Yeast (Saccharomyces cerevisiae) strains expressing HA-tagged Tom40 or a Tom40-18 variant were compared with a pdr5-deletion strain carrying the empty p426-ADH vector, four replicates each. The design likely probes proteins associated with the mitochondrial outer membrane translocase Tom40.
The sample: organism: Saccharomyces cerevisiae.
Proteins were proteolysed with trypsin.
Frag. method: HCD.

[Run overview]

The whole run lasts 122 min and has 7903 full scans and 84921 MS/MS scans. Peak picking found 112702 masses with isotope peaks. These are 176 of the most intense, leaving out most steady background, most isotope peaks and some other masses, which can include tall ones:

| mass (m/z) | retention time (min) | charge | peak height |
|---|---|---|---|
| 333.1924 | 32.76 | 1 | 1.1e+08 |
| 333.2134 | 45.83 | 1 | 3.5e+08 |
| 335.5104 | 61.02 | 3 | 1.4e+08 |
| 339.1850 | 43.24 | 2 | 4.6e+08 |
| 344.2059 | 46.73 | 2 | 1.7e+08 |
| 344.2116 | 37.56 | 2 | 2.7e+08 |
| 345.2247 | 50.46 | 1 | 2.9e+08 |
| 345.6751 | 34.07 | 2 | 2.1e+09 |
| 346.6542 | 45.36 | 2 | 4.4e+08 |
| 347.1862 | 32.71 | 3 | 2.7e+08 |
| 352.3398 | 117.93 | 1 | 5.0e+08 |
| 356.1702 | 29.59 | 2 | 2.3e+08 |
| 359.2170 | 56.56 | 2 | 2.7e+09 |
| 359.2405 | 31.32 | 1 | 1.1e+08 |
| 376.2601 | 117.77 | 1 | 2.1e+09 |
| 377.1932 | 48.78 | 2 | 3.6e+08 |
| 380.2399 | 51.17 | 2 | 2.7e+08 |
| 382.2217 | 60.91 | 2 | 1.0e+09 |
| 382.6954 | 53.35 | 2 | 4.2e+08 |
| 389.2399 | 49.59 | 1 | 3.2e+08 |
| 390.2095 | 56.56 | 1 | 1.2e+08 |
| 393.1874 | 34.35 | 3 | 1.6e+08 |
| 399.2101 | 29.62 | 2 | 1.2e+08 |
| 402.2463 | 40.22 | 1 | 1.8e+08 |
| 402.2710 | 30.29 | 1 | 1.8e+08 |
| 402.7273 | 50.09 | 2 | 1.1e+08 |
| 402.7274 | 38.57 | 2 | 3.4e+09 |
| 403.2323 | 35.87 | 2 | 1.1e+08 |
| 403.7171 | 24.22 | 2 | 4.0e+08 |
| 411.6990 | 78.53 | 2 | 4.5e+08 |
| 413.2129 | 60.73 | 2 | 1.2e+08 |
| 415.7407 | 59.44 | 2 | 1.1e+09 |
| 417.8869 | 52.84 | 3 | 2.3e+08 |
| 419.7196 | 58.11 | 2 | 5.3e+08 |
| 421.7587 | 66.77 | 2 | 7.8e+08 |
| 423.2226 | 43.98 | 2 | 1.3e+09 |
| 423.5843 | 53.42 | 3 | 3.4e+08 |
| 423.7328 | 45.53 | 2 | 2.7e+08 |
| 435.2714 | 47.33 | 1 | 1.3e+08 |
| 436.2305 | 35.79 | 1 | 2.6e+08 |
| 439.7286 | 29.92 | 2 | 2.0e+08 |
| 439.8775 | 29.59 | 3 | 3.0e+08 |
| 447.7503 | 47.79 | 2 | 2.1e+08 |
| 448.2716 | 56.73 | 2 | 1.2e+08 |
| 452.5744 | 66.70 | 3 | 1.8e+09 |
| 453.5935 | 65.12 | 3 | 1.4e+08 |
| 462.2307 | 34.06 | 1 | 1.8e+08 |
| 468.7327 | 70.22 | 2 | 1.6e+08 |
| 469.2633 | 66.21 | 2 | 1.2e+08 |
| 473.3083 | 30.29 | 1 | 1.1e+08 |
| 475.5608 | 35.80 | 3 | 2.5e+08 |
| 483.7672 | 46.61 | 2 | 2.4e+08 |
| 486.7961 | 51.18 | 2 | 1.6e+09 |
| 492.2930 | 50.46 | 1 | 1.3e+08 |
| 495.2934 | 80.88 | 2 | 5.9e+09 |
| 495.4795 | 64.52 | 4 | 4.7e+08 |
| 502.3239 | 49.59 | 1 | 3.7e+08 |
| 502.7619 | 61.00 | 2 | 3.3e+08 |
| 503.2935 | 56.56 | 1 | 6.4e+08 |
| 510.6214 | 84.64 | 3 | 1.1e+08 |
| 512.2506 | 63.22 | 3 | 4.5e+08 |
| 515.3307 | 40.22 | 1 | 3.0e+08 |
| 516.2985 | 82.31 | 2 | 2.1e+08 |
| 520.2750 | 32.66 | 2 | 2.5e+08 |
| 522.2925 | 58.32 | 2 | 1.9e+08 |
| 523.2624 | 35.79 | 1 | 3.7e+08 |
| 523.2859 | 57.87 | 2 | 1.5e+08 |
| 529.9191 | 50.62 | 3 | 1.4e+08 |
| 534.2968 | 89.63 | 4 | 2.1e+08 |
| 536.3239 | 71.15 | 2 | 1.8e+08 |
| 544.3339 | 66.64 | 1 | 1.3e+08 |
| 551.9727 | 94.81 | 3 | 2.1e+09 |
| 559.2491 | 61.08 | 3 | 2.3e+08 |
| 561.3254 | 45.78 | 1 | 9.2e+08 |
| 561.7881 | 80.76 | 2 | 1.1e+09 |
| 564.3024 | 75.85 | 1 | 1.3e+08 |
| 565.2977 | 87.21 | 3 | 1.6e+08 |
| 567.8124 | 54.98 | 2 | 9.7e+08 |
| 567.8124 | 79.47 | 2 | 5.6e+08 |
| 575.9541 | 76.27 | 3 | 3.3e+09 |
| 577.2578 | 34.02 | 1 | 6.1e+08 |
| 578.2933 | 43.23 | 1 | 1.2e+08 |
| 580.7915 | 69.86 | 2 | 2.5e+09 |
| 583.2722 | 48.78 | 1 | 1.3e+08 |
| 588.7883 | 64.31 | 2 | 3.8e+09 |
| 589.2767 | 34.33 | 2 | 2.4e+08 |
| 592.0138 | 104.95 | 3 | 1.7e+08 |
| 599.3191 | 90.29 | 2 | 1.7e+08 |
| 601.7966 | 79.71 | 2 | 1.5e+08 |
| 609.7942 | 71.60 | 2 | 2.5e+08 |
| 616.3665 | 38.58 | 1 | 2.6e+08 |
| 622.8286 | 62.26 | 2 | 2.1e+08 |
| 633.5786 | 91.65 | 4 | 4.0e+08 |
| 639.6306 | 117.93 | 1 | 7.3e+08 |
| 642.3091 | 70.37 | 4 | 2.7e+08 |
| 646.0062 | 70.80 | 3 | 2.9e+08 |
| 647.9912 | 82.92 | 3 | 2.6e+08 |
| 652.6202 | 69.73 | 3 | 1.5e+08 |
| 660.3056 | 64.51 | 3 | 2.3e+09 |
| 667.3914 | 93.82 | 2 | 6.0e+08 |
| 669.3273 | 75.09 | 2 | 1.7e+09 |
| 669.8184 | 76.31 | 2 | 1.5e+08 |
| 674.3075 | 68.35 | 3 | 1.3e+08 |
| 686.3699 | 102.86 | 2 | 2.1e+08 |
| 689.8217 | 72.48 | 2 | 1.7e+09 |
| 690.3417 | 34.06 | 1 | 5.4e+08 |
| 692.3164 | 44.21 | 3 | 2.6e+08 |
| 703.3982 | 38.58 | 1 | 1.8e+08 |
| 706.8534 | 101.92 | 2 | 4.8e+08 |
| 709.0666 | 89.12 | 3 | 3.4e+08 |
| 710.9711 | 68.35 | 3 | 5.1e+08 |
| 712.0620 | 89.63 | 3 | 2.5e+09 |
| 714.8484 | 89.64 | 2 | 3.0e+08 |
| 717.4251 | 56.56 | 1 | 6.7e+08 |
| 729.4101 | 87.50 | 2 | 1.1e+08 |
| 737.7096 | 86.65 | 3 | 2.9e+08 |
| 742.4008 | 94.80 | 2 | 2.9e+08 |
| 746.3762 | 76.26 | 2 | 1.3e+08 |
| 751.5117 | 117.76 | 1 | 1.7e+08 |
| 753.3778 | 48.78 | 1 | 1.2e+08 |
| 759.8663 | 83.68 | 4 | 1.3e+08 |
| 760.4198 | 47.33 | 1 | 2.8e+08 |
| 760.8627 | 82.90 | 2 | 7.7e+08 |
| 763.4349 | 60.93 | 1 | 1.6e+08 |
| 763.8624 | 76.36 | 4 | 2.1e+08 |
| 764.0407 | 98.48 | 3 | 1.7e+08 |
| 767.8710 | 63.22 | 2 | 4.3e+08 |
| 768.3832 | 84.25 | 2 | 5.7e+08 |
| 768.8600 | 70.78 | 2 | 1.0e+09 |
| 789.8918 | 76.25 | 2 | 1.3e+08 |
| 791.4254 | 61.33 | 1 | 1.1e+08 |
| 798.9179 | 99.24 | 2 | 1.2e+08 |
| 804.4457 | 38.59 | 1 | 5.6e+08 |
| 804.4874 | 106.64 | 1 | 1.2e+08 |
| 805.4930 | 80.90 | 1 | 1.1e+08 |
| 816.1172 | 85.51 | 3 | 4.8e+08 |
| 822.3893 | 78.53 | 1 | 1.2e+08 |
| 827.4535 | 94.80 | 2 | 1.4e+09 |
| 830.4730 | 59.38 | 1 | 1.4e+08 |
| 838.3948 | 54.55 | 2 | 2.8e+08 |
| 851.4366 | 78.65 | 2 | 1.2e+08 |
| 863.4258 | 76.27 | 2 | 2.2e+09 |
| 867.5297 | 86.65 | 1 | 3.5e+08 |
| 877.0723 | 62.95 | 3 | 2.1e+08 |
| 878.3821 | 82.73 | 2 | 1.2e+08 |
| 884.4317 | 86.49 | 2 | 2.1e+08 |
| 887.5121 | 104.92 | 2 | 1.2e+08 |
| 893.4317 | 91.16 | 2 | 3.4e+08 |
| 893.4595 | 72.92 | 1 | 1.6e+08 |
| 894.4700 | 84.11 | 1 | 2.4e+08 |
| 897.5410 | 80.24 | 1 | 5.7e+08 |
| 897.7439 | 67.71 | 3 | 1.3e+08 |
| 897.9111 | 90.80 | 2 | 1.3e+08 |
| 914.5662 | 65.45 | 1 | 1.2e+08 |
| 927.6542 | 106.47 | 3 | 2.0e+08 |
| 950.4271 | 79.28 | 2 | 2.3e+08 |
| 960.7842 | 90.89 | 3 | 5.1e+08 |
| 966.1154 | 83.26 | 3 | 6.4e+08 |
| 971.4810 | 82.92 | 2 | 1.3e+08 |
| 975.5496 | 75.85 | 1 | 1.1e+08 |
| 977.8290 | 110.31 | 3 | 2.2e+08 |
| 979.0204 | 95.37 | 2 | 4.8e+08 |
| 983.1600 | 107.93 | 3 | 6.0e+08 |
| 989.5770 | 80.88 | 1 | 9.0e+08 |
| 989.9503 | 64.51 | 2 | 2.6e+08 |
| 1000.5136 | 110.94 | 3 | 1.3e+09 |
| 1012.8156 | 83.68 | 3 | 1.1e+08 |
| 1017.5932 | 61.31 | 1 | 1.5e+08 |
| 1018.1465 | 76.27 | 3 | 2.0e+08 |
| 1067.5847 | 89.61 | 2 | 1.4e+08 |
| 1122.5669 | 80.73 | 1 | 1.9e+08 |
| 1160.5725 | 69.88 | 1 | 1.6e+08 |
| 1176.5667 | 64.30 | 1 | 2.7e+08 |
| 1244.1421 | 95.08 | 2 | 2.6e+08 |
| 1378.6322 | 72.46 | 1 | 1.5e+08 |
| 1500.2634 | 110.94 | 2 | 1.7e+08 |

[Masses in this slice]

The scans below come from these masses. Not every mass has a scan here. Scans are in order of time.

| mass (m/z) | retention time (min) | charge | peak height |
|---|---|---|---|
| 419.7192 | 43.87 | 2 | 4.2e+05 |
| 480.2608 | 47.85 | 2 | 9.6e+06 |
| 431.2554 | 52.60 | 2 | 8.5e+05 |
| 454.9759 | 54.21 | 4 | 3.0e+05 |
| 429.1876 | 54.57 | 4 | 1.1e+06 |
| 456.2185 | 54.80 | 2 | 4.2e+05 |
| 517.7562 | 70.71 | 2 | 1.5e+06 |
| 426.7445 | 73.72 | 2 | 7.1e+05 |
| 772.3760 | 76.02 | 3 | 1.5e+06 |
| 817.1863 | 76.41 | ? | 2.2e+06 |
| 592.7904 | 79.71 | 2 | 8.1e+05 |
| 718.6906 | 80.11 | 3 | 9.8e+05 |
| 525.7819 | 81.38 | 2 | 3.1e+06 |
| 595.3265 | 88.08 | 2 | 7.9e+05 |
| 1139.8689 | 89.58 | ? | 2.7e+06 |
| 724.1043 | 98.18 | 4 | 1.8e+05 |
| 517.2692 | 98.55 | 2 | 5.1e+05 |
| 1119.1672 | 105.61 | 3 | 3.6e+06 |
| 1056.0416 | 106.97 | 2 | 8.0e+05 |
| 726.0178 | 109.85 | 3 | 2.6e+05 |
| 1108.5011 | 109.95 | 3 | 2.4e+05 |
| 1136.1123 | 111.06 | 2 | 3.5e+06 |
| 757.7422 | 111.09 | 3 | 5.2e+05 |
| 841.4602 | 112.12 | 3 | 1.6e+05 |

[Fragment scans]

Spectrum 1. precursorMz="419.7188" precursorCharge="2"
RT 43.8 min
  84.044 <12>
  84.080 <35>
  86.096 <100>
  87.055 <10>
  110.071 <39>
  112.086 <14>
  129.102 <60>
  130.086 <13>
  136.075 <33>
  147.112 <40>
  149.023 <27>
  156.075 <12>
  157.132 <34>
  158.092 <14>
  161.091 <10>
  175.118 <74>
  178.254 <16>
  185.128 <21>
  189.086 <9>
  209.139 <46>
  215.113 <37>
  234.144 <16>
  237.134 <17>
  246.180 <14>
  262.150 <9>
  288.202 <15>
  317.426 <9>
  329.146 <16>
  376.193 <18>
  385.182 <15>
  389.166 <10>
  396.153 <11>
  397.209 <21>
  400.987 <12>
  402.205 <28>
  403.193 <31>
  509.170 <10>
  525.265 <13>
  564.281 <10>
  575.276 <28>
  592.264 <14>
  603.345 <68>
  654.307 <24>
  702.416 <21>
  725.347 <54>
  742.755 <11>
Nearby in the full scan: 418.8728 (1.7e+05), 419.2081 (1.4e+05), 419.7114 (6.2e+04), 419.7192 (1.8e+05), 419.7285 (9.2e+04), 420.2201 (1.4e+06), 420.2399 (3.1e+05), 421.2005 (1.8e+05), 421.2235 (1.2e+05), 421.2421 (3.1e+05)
Peak annotations: {"imm(E-H2O)": 84.04, "imm(K-NH3)": 84.08, "imm(L/I)": 86.10, "y1-H2O": 129.10, "y1-NH3": 130.09, "imm(Y)": 136.08, "y1": 147.11, "a2": 157.13, "b2": 185.13, "y2": 234.14, "int. AEQ": 329.15, "y3": 397.21, "y4": 525.27, "y5": 654.31, "y6": 725.35}
Best match: IAEQYSK 65%; alternatively LAQEYSK 30%
More than one sequence is compatible with the scan.

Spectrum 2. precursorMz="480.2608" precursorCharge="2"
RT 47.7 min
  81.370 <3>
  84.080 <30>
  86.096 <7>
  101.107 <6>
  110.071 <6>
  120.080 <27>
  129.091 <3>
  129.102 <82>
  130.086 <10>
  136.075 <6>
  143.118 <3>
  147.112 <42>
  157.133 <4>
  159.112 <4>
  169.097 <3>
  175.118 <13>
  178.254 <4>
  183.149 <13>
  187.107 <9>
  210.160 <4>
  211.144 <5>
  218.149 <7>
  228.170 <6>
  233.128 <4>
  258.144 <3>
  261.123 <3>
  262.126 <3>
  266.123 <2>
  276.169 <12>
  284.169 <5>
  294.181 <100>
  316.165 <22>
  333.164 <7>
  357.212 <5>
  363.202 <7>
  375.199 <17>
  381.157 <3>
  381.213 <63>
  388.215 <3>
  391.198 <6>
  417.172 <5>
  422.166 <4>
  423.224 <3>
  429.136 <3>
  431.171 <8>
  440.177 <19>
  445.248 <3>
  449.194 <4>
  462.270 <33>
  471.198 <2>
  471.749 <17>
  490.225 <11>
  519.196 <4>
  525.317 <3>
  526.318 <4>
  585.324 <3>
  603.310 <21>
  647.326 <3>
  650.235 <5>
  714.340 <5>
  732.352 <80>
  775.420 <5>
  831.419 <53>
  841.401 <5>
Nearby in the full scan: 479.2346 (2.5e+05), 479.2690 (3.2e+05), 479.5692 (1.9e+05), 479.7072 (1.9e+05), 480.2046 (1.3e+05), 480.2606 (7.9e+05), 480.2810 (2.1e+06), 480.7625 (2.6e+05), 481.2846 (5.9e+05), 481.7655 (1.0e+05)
Peak annotations: {"imm(K-NH3)": 84.08, "imm(L/I)": 86.10, "a1": 101.11, "y1": 175.12, "b2-H2O": 210.16, "b2-NH3": 211.14, "b2": 228.17, "b3": 357.21, "y3": 375.20, "precursor-NH3++": 471.75, "y4": 490.23, "b5": 585.32, "y5": 603.31, "y6-H2O": 714.34, "y6": 732.35, "y7": 831.42}
Best match: KVELDAER 99%

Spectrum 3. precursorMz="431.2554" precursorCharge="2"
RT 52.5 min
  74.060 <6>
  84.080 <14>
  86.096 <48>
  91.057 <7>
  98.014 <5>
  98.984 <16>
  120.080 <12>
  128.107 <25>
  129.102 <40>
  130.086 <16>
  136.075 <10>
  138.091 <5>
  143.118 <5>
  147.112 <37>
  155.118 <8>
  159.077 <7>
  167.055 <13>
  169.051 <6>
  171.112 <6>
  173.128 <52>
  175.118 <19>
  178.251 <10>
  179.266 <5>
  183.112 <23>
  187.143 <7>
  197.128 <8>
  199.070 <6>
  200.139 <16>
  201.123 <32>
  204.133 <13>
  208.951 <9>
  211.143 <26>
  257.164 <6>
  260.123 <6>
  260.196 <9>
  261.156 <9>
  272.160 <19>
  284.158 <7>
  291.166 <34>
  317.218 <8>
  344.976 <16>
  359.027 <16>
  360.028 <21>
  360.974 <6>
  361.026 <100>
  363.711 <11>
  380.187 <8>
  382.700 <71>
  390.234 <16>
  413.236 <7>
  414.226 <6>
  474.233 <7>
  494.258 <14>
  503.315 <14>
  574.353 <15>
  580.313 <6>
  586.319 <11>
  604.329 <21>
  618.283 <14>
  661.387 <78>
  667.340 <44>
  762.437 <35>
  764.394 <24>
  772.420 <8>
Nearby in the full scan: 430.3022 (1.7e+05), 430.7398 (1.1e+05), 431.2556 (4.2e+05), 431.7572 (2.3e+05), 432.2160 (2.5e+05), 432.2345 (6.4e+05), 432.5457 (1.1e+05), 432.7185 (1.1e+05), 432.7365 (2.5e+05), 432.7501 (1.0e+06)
Peak annotations: {"imm(T)": 74.06, "imm(K-NH3)": 84.08, "imm(L/I)": 86.10, "y1-H2O": 129.10, "y1-NH3": 130.09, "y1": 147.11, "a2": 173.13, "b2-H2O": 183.11, "b2": 201.12, "y2": 204.13, "int. TSA": 260.12, "int. SAL": 272.16, "y3": 291.17, "y4": 390.23, "y5": 503.32, "y6": 574.35, "y7": 661.39, "y8": 762.44}
Best match: VTSALVSGK 99%

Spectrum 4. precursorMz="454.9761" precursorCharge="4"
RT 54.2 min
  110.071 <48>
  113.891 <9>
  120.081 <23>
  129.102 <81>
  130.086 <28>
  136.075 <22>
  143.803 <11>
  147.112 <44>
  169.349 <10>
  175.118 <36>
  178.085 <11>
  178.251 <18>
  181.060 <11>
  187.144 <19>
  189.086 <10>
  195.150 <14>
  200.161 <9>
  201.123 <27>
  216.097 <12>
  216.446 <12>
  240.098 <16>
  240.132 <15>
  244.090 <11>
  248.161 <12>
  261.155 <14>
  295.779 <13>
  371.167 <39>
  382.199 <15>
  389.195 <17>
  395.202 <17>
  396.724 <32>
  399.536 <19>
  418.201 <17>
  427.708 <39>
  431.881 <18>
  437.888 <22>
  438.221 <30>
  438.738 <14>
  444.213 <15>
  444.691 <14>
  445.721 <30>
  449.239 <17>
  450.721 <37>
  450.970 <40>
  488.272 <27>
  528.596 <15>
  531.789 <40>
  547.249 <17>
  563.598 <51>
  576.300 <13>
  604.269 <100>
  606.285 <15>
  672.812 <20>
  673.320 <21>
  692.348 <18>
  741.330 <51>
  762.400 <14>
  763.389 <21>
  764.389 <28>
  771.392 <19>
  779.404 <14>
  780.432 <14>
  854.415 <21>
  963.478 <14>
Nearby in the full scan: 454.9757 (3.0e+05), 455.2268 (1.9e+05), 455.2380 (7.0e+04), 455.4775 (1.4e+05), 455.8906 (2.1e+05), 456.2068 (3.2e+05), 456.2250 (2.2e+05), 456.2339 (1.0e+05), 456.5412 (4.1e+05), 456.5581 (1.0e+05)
Peak annotations: {"imm(H)": 110.07, "imm(F)": 120.08, "y1": 175.12, "y6++": 371.17, "y3": 418.20, "y7++": 427.71, "precursor-NH3++++": 450.72, "precursor-NH3++++ isotope": 450.97, "y4": 547.25, "y14+++": 563.60, "y5": 604.27, "y10-H2O++": 606.29, "y11++": 672.81, "y11++ isotope": 673.32, "y6": 741.33, "y7": 854.42, "b8": 963.48}
Best match: KSEKDEFVLHGENER 99%

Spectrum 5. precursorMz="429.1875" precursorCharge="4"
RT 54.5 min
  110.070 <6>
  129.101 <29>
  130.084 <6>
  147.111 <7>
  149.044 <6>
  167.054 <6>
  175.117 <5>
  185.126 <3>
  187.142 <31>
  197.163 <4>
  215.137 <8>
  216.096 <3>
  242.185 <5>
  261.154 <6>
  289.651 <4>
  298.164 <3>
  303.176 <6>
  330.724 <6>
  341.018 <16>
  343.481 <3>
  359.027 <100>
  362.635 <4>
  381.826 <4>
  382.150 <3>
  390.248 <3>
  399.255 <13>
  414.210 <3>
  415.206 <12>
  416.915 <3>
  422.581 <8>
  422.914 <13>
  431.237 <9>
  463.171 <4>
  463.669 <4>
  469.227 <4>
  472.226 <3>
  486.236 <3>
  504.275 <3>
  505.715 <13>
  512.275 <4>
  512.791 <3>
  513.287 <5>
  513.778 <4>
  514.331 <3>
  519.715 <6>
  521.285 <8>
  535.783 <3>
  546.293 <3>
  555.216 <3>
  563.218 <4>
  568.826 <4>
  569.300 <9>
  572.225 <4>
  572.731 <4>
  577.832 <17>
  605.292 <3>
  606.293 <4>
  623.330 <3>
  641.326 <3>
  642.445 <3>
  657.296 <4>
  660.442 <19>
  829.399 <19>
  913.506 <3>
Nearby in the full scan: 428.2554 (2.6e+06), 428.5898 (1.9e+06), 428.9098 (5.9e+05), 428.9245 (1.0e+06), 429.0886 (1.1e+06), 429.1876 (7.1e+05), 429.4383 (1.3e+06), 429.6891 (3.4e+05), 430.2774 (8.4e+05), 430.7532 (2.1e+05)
Peak annotations: none
Best match: no reliable match

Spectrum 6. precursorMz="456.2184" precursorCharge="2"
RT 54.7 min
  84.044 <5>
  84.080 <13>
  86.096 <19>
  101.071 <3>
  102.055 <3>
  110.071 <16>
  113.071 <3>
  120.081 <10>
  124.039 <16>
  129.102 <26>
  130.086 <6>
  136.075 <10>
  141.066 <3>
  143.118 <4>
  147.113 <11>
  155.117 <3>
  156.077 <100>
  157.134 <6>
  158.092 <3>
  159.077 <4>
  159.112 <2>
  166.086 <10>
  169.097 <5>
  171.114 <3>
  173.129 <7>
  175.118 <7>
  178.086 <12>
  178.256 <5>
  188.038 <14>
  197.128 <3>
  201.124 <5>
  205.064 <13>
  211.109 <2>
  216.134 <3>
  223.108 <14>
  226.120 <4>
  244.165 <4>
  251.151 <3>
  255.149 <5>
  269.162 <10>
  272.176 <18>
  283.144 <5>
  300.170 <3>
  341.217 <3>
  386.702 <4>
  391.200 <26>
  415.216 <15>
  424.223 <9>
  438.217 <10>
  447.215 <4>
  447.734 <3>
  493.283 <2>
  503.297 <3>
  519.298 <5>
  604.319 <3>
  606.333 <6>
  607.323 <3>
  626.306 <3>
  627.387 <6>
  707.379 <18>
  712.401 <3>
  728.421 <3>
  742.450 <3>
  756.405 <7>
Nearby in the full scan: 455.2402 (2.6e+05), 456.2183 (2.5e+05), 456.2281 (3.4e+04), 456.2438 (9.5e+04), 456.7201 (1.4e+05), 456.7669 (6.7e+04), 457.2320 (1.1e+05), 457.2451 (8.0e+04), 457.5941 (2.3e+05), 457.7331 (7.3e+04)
Peak annotations: {"imm(K-NH3)": 84.08, "imm(F)": 120.08, "b2-CH4SO": 141.07, "y1": 166.09, "b2": 205.06, "y2": 223.11, "y4": 391.20, "precursor-CH4SO++": 424.22, "precursor-H2O++": 447.22, "y5": 519.30, "y6": 606.33, "y7": 707.38}
Best match: GM(ox)TSKPAGF 99%

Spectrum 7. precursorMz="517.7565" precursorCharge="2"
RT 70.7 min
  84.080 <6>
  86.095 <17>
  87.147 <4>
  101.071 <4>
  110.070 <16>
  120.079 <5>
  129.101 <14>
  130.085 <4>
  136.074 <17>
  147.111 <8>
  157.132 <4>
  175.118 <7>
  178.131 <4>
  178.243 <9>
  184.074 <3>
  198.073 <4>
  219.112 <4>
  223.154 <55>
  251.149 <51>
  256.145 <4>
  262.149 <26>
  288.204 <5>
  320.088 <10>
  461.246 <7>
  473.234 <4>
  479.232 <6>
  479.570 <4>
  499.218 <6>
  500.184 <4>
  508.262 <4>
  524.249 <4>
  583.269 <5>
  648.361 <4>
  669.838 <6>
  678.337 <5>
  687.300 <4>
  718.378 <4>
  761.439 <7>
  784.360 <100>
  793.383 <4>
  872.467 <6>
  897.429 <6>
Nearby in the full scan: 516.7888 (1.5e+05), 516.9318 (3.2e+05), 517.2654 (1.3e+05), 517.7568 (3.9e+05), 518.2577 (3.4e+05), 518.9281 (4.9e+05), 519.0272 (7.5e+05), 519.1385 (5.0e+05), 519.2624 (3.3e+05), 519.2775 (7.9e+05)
Peak annotations: {"imm(L/I)": 86.10, "imm(H)": 110.07, "imm(F)": 120.08, "imm(Y)": 136.07, "y1": 175.12, "a2": 223.15, "b2": 251.15, "y2": 262.15, "y4": 524.25, "y5": 687.30, "y6": 784.36, "y7": 897.43}
Best match: HLPYFDSR 99%

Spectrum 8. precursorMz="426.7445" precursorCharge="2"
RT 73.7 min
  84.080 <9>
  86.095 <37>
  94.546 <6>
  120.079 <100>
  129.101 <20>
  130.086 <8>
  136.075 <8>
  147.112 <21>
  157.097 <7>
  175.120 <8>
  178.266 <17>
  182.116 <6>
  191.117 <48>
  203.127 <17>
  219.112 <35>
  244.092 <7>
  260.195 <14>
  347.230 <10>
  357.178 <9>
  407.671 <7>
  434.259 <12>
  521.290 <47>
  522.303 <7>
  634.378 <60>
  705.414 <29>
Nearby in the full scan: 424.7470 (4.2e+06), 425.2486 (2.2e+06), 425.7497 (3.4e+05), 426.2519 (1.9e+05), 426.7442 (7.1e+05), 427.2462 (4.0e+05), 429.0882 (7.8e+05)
Peak annotations: {"imm(K-NH3)": 84.08, "imm(L/I)": 86.10, "imm(F)": 120.08, "y1-H2O": 129.10, "y1-NH3": 130.09, "y1": 147.11, "a2": 191.12, "b2": 219.11, "y2": 260.20, "y3": 347.23, "y4": 434.26, "y5": 521.29, "y6": 634.38, "y7": 705.41}
Best match: FAISSSLK 99%

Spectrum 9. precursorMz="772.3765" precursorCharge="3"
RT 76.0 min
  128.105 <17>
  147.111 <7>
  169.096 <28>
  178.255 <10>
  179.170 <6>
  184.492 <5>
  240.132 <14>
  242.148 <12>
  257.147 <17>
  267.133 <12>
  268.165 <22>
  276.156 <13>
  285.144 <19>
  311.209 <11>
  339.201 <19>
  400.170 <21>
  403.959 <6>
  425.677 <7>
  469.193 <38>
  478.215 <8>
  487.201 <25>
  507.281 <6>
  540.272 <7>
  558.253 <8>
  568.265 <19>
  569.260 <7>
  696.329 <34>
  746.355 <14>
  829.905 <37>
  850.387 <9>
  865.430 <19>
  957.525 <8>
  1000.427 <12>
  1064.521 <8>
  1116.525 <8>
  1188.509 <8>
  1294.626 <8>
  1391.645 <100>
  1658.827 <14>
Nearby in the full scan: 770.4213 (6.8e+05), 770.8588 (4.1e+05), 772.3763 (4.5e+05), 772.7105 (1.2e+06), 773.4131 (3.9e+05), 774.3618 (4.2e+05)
Peak annotations: {"a1": 128.11, "y1": 147.11, "int. AP": 169.10, "int. APA": 240.13, "a2": 257.15, "b2-H2O": 267.13, "int. VAP": 268.17, "y2": 276.16, "b2": 285.14, "int. VAPA": 339.20, "b3": 400.17, "b4-H2O": 469.19, "y4": 478.22, "b4": 487.20, "b5-H2O": 568.27, "y12++": 696.33, "y15++": 829.91, "y7": 850.39, "y16++": 865.43, "y9": 1064.52, "y11": 1294.63, "y12": 1391.65, "y15": 1658.83}
Best match: (ac)-LEDSVAPAVPTETIKEDSDEK 90%

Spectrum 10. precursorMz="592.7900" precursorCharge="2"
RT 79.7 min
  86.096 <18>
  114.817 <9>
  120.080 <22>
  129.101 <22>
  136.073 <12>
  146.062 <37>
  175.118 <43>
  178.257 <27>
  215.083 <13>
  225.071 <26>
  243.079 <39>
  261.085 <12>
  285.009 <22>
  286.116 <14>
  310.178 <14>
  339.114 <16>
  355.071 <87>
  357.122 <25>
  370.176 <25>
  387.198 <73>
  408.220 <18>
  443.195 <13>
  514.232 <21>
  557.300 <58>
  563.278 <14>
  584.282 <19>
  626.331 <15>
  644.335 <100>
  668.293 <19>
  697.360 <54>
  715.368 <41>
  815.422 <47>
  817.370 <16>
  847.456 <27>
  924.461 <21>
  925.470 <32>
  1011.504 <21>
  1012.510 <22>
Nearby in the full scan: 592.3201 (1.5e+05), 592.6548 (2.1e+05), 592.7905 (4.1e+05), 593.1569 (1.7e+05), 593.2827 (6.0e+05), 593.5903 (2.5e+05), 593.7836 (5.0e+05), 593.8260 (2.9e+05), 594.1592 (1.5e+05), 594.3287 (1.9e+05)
Peak annotations: none
Best match: no peptide assigned

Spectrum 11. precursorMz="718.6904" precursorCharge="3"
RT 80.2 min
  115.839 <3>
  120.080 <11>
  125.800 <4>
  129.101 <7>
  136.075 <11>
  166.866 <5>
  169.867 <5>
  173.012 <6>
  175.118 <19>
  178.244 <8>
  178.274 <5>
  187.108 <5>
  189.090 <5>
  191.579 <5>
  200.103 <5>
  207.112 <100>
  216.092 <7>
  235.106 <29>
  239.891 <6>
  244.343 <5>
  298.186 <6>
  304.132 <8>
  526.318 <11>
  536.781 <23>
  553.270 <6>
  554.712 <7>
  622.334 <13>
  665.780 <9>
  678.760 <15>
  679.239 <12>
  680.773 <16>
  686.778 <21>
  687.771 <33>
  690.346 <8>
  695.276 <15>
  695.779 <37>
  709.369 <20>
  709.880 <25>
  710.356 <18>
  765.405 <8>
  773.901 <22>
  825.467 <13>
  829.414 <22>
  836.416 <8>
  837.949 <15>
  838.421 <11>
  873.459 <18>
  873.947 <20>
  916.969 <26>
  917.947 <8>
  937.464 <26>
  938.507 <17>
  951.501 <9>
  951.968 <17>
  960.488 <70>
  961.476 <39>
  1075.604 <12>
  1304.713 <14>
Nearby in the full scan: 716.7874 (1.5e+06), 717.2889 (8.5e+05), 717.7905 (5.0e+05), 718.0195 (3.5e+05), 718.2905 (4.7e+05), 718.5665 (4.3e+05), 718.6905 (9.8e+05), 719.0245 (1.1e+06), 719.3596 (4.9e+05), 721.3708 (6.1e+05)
Peak annotations: {"imm(F)": 120.08, "y1": 175.12, "int. AQ": 200.10, "a2": 207.11, "b2": 235.11, "b3-H2O": 304.13, "y4": 526.32, "y12++": 709.37, "y13++": 773.90, "y7": 825.47, "y14-NH3++": 829.41, "y15++": 873.46, "y16++": 916.97, "y17-NH3++": 951.97, "y17++": 960.49, "y9": 1075.60}
Best match: SFSSAQELNDHLEAVHLTR 99%

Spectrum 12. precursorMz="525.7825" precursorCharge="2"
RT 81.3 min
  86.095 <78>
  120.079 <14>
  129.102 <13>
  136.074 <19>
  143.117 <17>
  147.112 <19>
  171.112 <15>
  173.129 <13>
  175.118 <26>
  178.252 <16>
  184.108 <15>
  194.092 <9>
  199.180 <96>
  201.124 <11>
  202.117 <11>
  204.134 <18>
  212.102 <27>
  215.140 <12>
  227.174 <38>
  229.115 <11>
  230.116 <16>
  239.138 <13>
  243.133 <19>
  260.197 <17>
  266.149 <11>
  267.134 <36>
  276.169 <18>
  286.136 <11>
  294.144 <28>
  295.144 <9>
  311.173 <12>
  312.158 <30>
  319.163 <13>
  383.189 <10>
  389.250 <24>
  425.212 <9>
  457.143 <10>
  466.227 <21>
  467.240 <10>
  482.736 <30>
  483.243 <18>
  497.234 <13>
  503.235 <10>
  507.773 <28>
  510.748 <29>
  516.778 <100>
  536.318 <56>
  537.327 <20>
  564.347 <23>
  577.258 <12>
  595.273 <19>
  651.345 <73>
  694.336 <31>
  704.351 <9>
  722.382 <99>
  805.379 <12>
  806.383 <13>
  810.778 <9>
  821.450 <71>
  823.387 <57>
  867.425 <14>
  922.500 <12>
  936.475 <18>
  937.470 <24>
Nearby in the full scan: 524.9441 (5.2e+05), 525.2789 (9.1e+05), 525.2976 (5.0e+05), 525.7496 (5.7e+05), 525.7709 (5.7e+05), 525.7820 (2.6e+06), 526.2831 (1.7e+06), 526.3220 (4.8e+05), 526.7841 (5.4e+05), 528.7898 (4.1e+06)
Peak annotations: {"imm(L/I)": 86.10, "imm(F)": 120.08, "int. VA-CO": 143.12, "int. VA": 171.11, "int. TV-CO": 173.13, "y1": 175.12, "int. TV": 201.12, "a2": 202.12, "b2-H2O": 212.10, "int. IT": 215.14, "b2": 230.12, "y2": 276.17, "b3-H2O": 311.17, "b3-NH3": 312.16, "b4-NH3": 383.19, "y3": 389.25, "b5-H2O": 497.23, "precursor-H2O++": 516.78, "y4": 536.32, "y5": 651.35, "y6": 722.38, "y7": 821.45, "y8": 922.50}
Best match: QTVADFITR 99%

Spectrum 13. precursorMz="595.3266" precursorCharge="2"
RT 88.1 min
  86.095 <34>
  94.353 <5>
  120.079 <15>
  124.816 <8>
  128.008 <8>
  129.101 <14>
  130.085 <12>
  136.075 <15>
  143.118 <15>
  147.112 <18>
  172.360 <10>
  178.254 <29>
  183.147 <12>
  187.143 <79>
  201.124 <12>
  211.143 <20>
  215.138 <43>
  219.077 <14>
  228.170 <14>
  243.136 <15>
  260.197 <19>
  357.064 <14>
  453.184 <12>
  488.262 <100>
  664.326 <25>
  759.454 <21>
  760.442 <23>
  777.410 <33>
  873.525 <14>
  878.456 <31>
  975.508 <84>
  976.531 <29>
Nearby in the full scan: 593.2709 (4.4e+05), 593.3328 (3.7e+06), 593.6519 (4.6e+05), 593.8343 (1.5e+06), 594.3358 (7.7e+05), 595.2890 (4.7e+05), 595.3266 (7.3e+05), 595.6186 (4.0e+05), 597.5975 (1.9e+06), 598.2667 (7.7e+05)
Peak annotations: {"imm(L/I)": 86.10, "y1-H2O": 129.10, "y1-NH3": 130.09, "y1": 147.11, "int. IP-CO": 183.15, "a2": 187.14, "int. IP": 211.14, "b2": 215.14, "y8++": 488.26, "y5": 664.33, "y6": 777.41, "y7": 878.46, "y8": 975.51}
Best match: TIPTLWETTK 95%

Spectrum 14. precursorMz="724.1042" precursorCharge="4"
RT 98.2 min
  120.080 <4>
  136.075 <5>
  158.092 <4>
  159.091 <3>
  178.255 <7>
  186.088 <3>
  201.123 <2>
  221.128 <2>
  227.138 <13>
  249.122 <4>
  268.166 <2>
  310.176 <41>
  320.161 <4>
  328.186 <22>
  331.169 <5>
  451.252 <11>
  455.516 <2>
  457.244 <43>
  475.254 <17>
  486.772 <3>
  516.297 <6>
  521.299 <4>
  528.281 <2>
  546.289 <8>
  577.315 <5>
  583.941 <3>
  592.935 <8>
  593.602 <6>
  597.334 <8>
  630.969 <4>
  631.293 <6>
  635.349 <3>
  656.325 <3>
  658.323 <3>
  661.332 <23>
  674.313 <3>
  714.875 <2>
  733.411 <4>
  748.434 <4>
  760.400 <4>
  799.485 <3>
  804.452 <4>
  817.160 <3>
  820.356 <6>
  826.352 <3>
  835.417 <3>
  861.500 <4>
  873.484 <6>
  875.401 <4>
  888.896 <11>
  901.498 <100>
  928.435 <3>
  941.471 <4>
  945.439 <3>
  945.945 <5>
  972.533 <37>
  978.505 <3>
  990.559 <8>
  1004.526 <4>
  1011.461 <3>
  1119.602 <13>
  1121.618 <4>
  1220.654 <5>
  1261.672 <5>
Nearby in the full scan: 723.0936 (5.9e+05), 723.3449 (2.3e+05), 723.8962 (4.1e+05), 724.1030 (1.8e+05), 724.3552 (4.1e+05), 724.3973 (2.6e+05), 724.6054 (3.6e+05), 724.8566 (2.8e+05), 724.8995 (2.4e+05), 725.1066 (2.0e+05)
Peak annotations: {"imm(Y)": 136.08, "y1-NH3": 158.09, "imm(W)": 159.09, "y5++": 331.17, "b14+++": 592.94, "y5-CH4SO": 597.33, "y5": 661.33, "b16+++": 674.31, "y6": 760.40, "b7": 826.35, "y13++": 835.42, "y7": 873.48, "b14++": 888.90, "b15++": 945.44, "b15++ isotope": 945.95, "y8": 1004.53}
Best match: TMNHNDLIWVHDYHLMLVPEM(ox)LR 90%

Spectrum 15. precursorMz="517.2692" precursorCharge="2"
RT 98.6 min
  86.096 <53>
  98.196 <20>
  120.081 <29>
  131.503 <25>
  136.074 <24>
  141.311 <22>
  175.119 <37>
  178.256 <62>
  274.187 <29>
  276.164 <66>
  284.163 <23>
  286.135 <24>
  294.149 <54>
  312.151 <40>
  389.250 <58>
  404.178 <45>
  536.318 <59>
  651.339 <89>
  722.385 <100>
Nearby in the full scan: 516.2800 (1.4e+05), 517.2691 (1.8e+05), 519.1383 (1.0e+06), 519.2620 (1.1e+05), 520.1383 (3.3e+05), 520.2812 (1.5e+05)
Compared with scan 12, the neutral mass is about 17.03 Da lighter. Shared peaks include scan 12's y1, y2, y3, y4, y5 and y6.
Peak annotations: {"imm(L/I)": 86.10, "imm(F)": 120.08, "y1": 175.12, "y2": 276.16, "a3": 284.16, "b3-H2O": 294.15, "b3": 312.15, "y3": 389.25, "y4": 536.32, "y5": 651.34, "y6": 722.39}
Best match: (pyro)-QTVADFITR 99%

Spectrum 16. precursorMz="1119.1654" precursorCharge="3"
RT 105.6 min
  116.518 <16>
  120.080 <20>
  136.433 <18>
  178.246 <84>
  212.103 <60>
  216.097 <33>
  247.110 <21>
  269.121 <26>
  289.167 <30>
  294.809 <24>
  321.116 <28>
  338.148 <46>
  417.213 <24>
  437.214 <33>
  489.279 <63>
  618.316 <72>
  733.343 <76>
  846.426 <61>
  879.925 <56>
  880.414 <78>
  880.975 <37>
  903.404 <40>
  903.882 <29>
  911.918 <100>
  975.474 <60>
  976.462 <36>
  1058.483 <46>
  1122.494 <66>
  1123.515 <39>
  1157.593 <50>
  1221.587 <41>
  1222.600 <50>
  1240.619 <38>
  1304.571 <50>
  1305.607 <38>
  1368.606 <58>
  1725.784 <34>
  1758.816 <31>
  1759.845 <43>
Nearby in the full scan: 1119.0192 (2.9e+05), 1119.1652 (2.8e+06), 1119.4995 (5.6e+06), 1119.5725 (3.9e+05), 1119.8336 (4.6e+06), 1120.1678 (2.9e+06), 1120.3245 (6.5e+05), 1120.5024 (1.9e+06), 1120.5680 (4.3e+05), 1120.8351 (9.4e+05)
Peak annotations: {"imm(F)": 120.08, "int. PN": 212.10, "int. TN": 216.10, "int. VM(ox)": 247.11, "y2": 289.17, "y4": 489.28, "y5": 618.32, "y6": 733.34, "y7": 846.43, "y16-NH3++": 903.40, "y16++": 911.92, "y8": 975.47, "y9": 1122.49, "y10": 1221.59, "y10 isotope": 1222.60, "y11": 1368.61, "y15": 1725.78}
Best match: WTYEEFESFTNVPNGSVM(ox)VM(ox)ELDESINR 90%

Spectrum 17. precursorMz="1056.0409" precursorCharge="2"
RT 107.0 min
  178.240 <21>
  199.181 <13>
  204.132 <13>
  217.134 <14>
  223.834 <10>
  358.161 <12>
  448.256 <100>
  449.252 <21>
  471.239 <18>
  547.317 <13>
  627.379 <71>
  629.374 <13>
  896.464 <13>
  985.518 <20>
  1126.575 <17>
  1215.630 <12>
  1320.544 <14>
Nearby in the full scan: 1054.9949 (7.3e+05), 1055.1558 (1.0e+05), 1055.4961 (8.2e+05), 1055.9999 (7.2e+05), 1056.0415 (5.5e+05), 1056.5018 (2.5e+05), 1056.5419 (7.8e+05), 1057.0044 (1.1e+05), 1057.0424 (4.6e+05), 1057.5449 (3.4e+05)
Peak annotations: {"a2": 199.18, "y2": 204.13, "int. LED": 358.16, "y4": 448.26, "b4": 471.24, "y5": 547.32, "b8": 985.52, "y10": 1126.58}
Best match: ILEDLC[+71.0371]NISSLYEVPFGK 90%

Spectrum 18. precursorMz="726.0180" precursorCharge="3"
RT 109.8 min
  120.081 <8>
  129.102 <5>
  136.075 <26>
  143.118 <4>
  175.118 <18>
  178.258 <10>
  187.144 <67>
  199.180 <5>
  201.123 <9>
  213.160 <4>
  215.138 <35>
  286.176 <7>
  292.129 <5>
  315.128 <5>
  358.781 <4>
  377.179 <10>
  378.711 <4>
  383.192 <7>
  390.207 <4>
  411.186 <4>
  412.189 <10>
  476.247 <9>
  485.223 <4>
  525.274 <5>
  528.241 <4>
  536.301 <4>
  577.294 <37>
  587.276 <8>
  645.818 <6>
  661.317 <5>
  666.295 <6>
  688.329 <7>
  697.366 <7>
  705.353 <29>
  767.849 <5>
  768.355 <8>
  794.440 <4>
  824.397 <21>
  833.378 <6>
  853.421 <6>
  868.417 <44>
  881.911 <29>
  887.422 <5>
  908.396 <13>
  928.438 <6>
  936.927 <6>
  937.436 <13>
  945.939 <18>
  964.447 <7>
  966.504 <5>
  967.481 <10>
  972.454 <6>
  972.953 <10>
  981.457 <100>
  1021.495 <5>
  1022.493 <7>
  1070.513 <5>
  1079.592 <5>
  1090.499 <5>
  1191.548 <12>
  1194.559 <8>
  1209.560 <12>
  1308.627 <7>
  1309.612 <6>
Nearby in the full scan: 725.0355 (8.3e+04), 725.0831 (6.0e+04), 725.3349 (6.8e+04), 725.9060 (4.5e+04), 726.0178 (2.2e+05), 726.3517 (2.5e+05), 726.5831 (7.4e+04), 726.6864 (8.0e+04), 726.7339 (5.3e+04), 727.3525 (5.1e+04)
Peak annotations: {"imm(Y)": 136.08, "y1": 175.12, "a2": 187.14, "int. LS": 201.12, "b2": 215.14, "b3": 286.18, "int. YQ": 292.13, "int. AQD": 315.13, "y3": 377.18, "y4": 476.25, "y5": 577.29, "y6-NH3": 688.33, "y6": 705.35, "y13++": 767.85, "y13++ isotope": 768.36, "y14++": 824.40, "y7": 868.42, "y15++": 881.91, "b8": 908.40, "y16-H2O++": 936.93, "y16-NH3++": 937.44, "y16++": 945.94, "y8": 967.48, "y17-H2O++": 972.45, "y17-NH3++": 972.95, "y17++": 981.46, "b10-H2O": 1090.50, "b11-H2O": 1191.55, "b11": 1209.56, "b12": 1308.63}
Best match: TLAQDLEDLSTVYQTVSDR plus a sodium ion in place of a proton (+21.982 Da), site not determined 90%

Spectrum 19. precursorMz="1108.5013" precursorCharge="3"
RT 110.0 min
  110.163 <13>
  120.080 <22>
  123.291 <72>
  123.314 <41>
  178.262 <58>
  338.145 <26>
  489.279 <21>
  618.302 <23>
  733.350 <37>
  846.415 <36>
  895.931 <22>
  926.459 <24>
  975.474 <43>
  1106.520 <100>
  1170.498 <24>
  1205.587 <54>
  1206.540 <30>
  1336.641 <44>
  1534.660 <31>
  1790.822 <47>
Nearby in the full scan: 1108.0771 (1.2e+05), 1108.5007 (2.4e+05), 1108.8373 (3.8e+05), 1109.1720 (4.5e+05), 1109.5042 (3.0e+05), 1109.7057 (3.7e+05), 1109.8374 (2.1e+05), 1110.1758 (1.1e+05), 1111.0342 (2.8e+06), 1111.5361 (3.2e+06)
Against scan 16, the neutral mass is about 31.99 Da lighter. The peaks in common include scan 16's y4, y6 and y8. Moved by the same mass, divided by the ion's charge: scan 16's y11 to 1336.64, y16++ to 895.93.
Peak annotations: {"imm(F)": 120.08, "y4": 489.28, "y6": 733.35, "y16++": 895.93, "y8": 975.47, "y9": 1106.52, "y10": 1205.59, "y11": 1336.64, "y16": 1790.82}
Best match: WTYEEFESFTNVPNGSVMVMELDESINR 90%

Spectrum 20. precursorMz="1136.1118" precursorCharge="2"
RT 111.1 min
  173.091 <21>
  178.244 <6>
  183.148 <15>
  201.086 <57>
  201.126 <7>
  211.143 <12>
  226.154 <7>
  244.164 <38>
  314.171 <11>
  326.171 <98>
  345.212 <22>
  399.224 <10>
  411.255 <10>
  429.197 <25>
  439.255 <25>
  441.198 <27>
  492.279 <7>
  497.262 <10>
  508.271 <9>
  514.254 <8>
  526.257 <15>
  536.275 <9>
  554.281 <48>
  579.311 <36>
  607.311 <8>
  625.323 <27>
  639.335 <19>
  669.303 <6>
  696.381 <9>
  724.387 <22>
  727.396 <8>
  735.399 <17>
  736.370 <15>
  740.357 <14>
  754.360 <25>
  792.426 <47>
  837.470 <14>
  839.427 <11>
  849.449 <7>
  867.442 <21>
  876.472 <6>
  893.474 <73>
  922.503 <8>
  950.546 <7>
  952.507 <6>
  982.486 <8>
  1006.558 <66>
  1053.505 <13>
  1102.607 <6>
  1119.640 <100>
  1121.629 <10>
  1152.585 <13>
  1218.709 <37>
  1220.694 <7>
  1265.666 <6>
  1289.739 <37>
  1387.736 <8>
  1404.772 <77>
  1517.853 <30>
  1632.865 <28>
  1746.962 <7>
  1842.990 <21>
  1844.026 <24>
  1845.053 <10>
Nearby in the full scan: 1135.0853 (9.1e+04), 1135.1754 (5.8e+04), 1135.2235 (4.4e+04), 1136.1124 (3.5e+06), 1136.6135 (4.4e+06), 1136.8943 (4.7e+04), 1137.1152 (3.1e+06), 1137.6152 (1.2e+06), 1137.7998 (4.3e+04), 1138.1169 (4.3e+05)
Peak annotations: {"a2": 173.09, "int. PL-CO": 183.15, "b2": 201.09, "int. PL": 211.14, "y2-H2O": 226.15, "y2": 244.16, "b3": 314.17, "int. LDP": 326.17, "y3": 345.21, "int. IDAV": 399.22, "b4": 429.20, "int. LDPL": 439.26, "int. DPLD": 441.20, "y4": 492.28, "b5": 526.26, "int. PLDID": 554.28, "y5": 579.31, "b6": 639.34, "y7": 735.40, "b7": 754.36, "y8": 792.43, "b8-H2O": 849.45, "b8": 867.44, "y9": 893.47, "b9": 982.49, "y10": 1006.56, "b10": 1053.51, "y11-NH3": 1102.61, "y11": 1119.64, "b11": 1152.59, "y12": 1218.71, "b12": 1265.67, "y13": 1289.74, "y14-NH3": 1387.74, "y14": 1404.77, "y15": 1517.85, "y16": 1632.87, "y18": 1842.99}
Best match: AELDPLDIDAVLLTGGVSFTPK 99%

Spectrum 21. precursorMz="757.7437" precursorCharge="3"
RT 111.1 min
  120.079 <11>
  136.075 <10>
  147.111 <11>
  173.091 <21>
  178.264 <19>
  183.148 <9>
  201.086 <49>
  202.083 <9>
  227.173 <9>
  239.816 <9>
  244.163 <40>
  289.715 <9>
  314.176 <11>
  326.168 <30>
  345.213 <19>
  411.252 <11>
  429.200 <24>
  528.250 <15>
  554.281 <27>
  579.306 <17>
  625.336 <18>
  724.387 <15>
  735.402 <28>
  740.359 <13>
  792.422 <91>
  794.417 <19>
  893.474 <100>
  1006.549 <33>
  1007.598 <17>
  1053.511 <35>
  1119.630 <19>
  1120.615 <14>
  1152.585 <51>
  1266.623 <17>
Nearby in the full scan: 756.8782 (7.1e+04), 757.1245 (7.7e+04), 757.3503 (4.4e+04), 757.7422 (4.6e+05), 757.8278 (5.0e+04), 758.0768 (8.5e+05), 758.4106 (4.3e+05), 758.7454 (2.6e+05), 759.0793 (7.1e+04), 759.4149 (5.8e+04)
Same neutral mass as scan 20, at another charge and at about the same time. Recurring here: scan 20's y2, y3, y5, y7, y8, y9, y10 and y11.
Peak annotations: {"imm(F)": 120.08, "y1": 147.11, "a2": 173.09, "b2": 201.09, "int. LL": 227.17, "y2": 244.16, "b3": 314.18, "int. LDP": 326.17, "y3": 345.21, "b4": 429.20, "int. PLDID": 554.28, "y5": 579.31, "y7": 735.40, "y8": 792.42, "y9": 893.47, "y10": 1006.55, "b10": 1053.51, "y11": 1119.63, "b11": 1152.59}
Best match: AELDPLDIDAVLLTGGVSFTPK 99%

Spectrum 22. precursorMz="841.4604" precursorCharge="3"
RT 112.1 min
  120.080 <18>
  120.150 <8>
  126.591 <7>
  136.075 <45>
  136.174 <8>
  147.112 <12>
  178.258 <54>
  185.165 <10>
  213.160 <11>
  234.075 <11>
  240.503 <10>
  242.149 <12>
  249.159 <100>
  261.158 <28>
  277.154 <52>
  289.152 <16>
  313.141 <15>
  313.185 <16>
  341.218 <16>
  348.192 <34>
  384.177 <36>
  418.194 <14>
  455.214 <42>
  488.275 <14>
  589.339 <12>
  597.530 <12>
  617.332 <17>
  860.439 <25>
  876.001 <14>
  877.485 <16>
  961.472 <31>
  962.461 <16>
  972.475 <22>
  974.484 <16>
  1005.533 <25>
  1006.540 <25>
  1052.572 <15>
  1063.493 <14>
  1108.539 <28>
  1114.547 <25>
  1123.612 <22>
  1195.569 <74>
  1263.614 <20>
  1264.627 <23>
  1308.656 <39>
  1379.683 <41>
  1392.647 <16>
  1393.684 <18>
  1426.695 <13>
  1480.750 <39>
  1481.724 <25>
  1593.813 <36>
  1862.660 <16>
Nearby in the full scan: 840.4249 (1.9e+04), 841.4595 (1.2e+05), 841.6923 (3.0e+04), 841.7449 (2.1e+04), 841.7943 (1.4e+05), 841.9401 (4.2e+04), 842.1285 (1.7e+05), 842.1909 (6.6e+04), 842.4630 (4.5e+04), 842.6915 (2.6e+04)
Peak annotations: {"imm(F)": 120.08, "imm(Y)": 136.08, "y1": 147.11, "int. VL-CO": 185.17, "int. VL": 213.16, "int. LQ": 242.15, "a2": 249.16, "b2": 277.15, "int. AAGL": 313.19, "int. LQV": 341.22, "b3": 348.19, "b6": 589.34, "y5": 617.33, "y7": 860.44, "y8": 961.47, "y19++": 1052.57, "y9": 1108.54, "y21++": 1123.61, "y10": 1195.57, "y11": 1308.66, "y12": 1379.68, "y13": 1480.75, "y14": 1593.81}
Best match: LYAAGLLQVLTALSFTNEAYHVK 99%

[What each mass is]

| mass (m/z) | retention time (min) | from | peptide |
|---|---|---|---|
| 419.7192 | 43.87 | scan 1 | IAEQYSK (uncertain) |
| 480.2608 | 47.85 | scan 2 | KVELDAER |
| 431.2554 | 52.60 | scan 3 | VTSALVSGK |
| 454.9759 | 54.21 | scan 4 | KSEKDEFVLHGENER |
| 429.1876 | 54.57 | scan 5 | unknown |
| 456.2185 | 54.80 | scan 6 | GM(ox)TSKPAGF |
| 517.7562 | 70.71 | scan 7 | HLPYFDSR |
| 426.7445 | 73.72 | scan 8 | FAISSSLK |
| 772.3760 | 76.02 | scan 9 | (ac)-LEDSVAPAVPTETIKEDSDEK |
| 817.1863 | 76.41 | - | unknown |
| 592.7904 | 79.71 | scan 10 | unknown |
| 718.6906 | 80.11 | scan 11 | SFSSAQELNDHLEAVHLTR |
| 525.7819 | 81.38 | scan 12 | QTVADFITR |
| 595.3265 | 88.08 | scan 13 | TIPTLWETTK |
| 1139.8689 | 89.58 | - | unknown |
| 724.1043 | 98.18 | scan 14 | TMNHNDLIWVHDYHLMLVPEM(ox)LR |
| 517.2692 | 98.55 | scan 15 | (pyro)-QTVADFITR |
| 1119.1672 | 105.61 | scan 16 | WTYEEFESFTNVPNGSVM(ox)VM(ox)ELDESINR |
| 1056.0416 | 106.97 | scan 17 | ILEDLC[+71.0371]NISSLYEVPFGK |
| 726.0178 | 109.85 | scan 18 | TLAQDLEDLSTVYQTVSDR, carrying a sodium ion in place of a proton (+21.982 Da) at an undetermined site |
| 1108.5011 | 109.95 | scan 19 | WTYEEFESFTNVPNGSVMVMELDESINR |
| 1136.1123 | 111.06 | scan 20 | AELDPLDIDAVLLTGGVSFTPK |
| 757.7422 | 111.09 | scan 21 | AELDPLDIDAVLLTGGVSFTPK |
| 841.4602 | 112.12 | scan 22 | LYAAGLLQVLTALSFTNEAYHVK |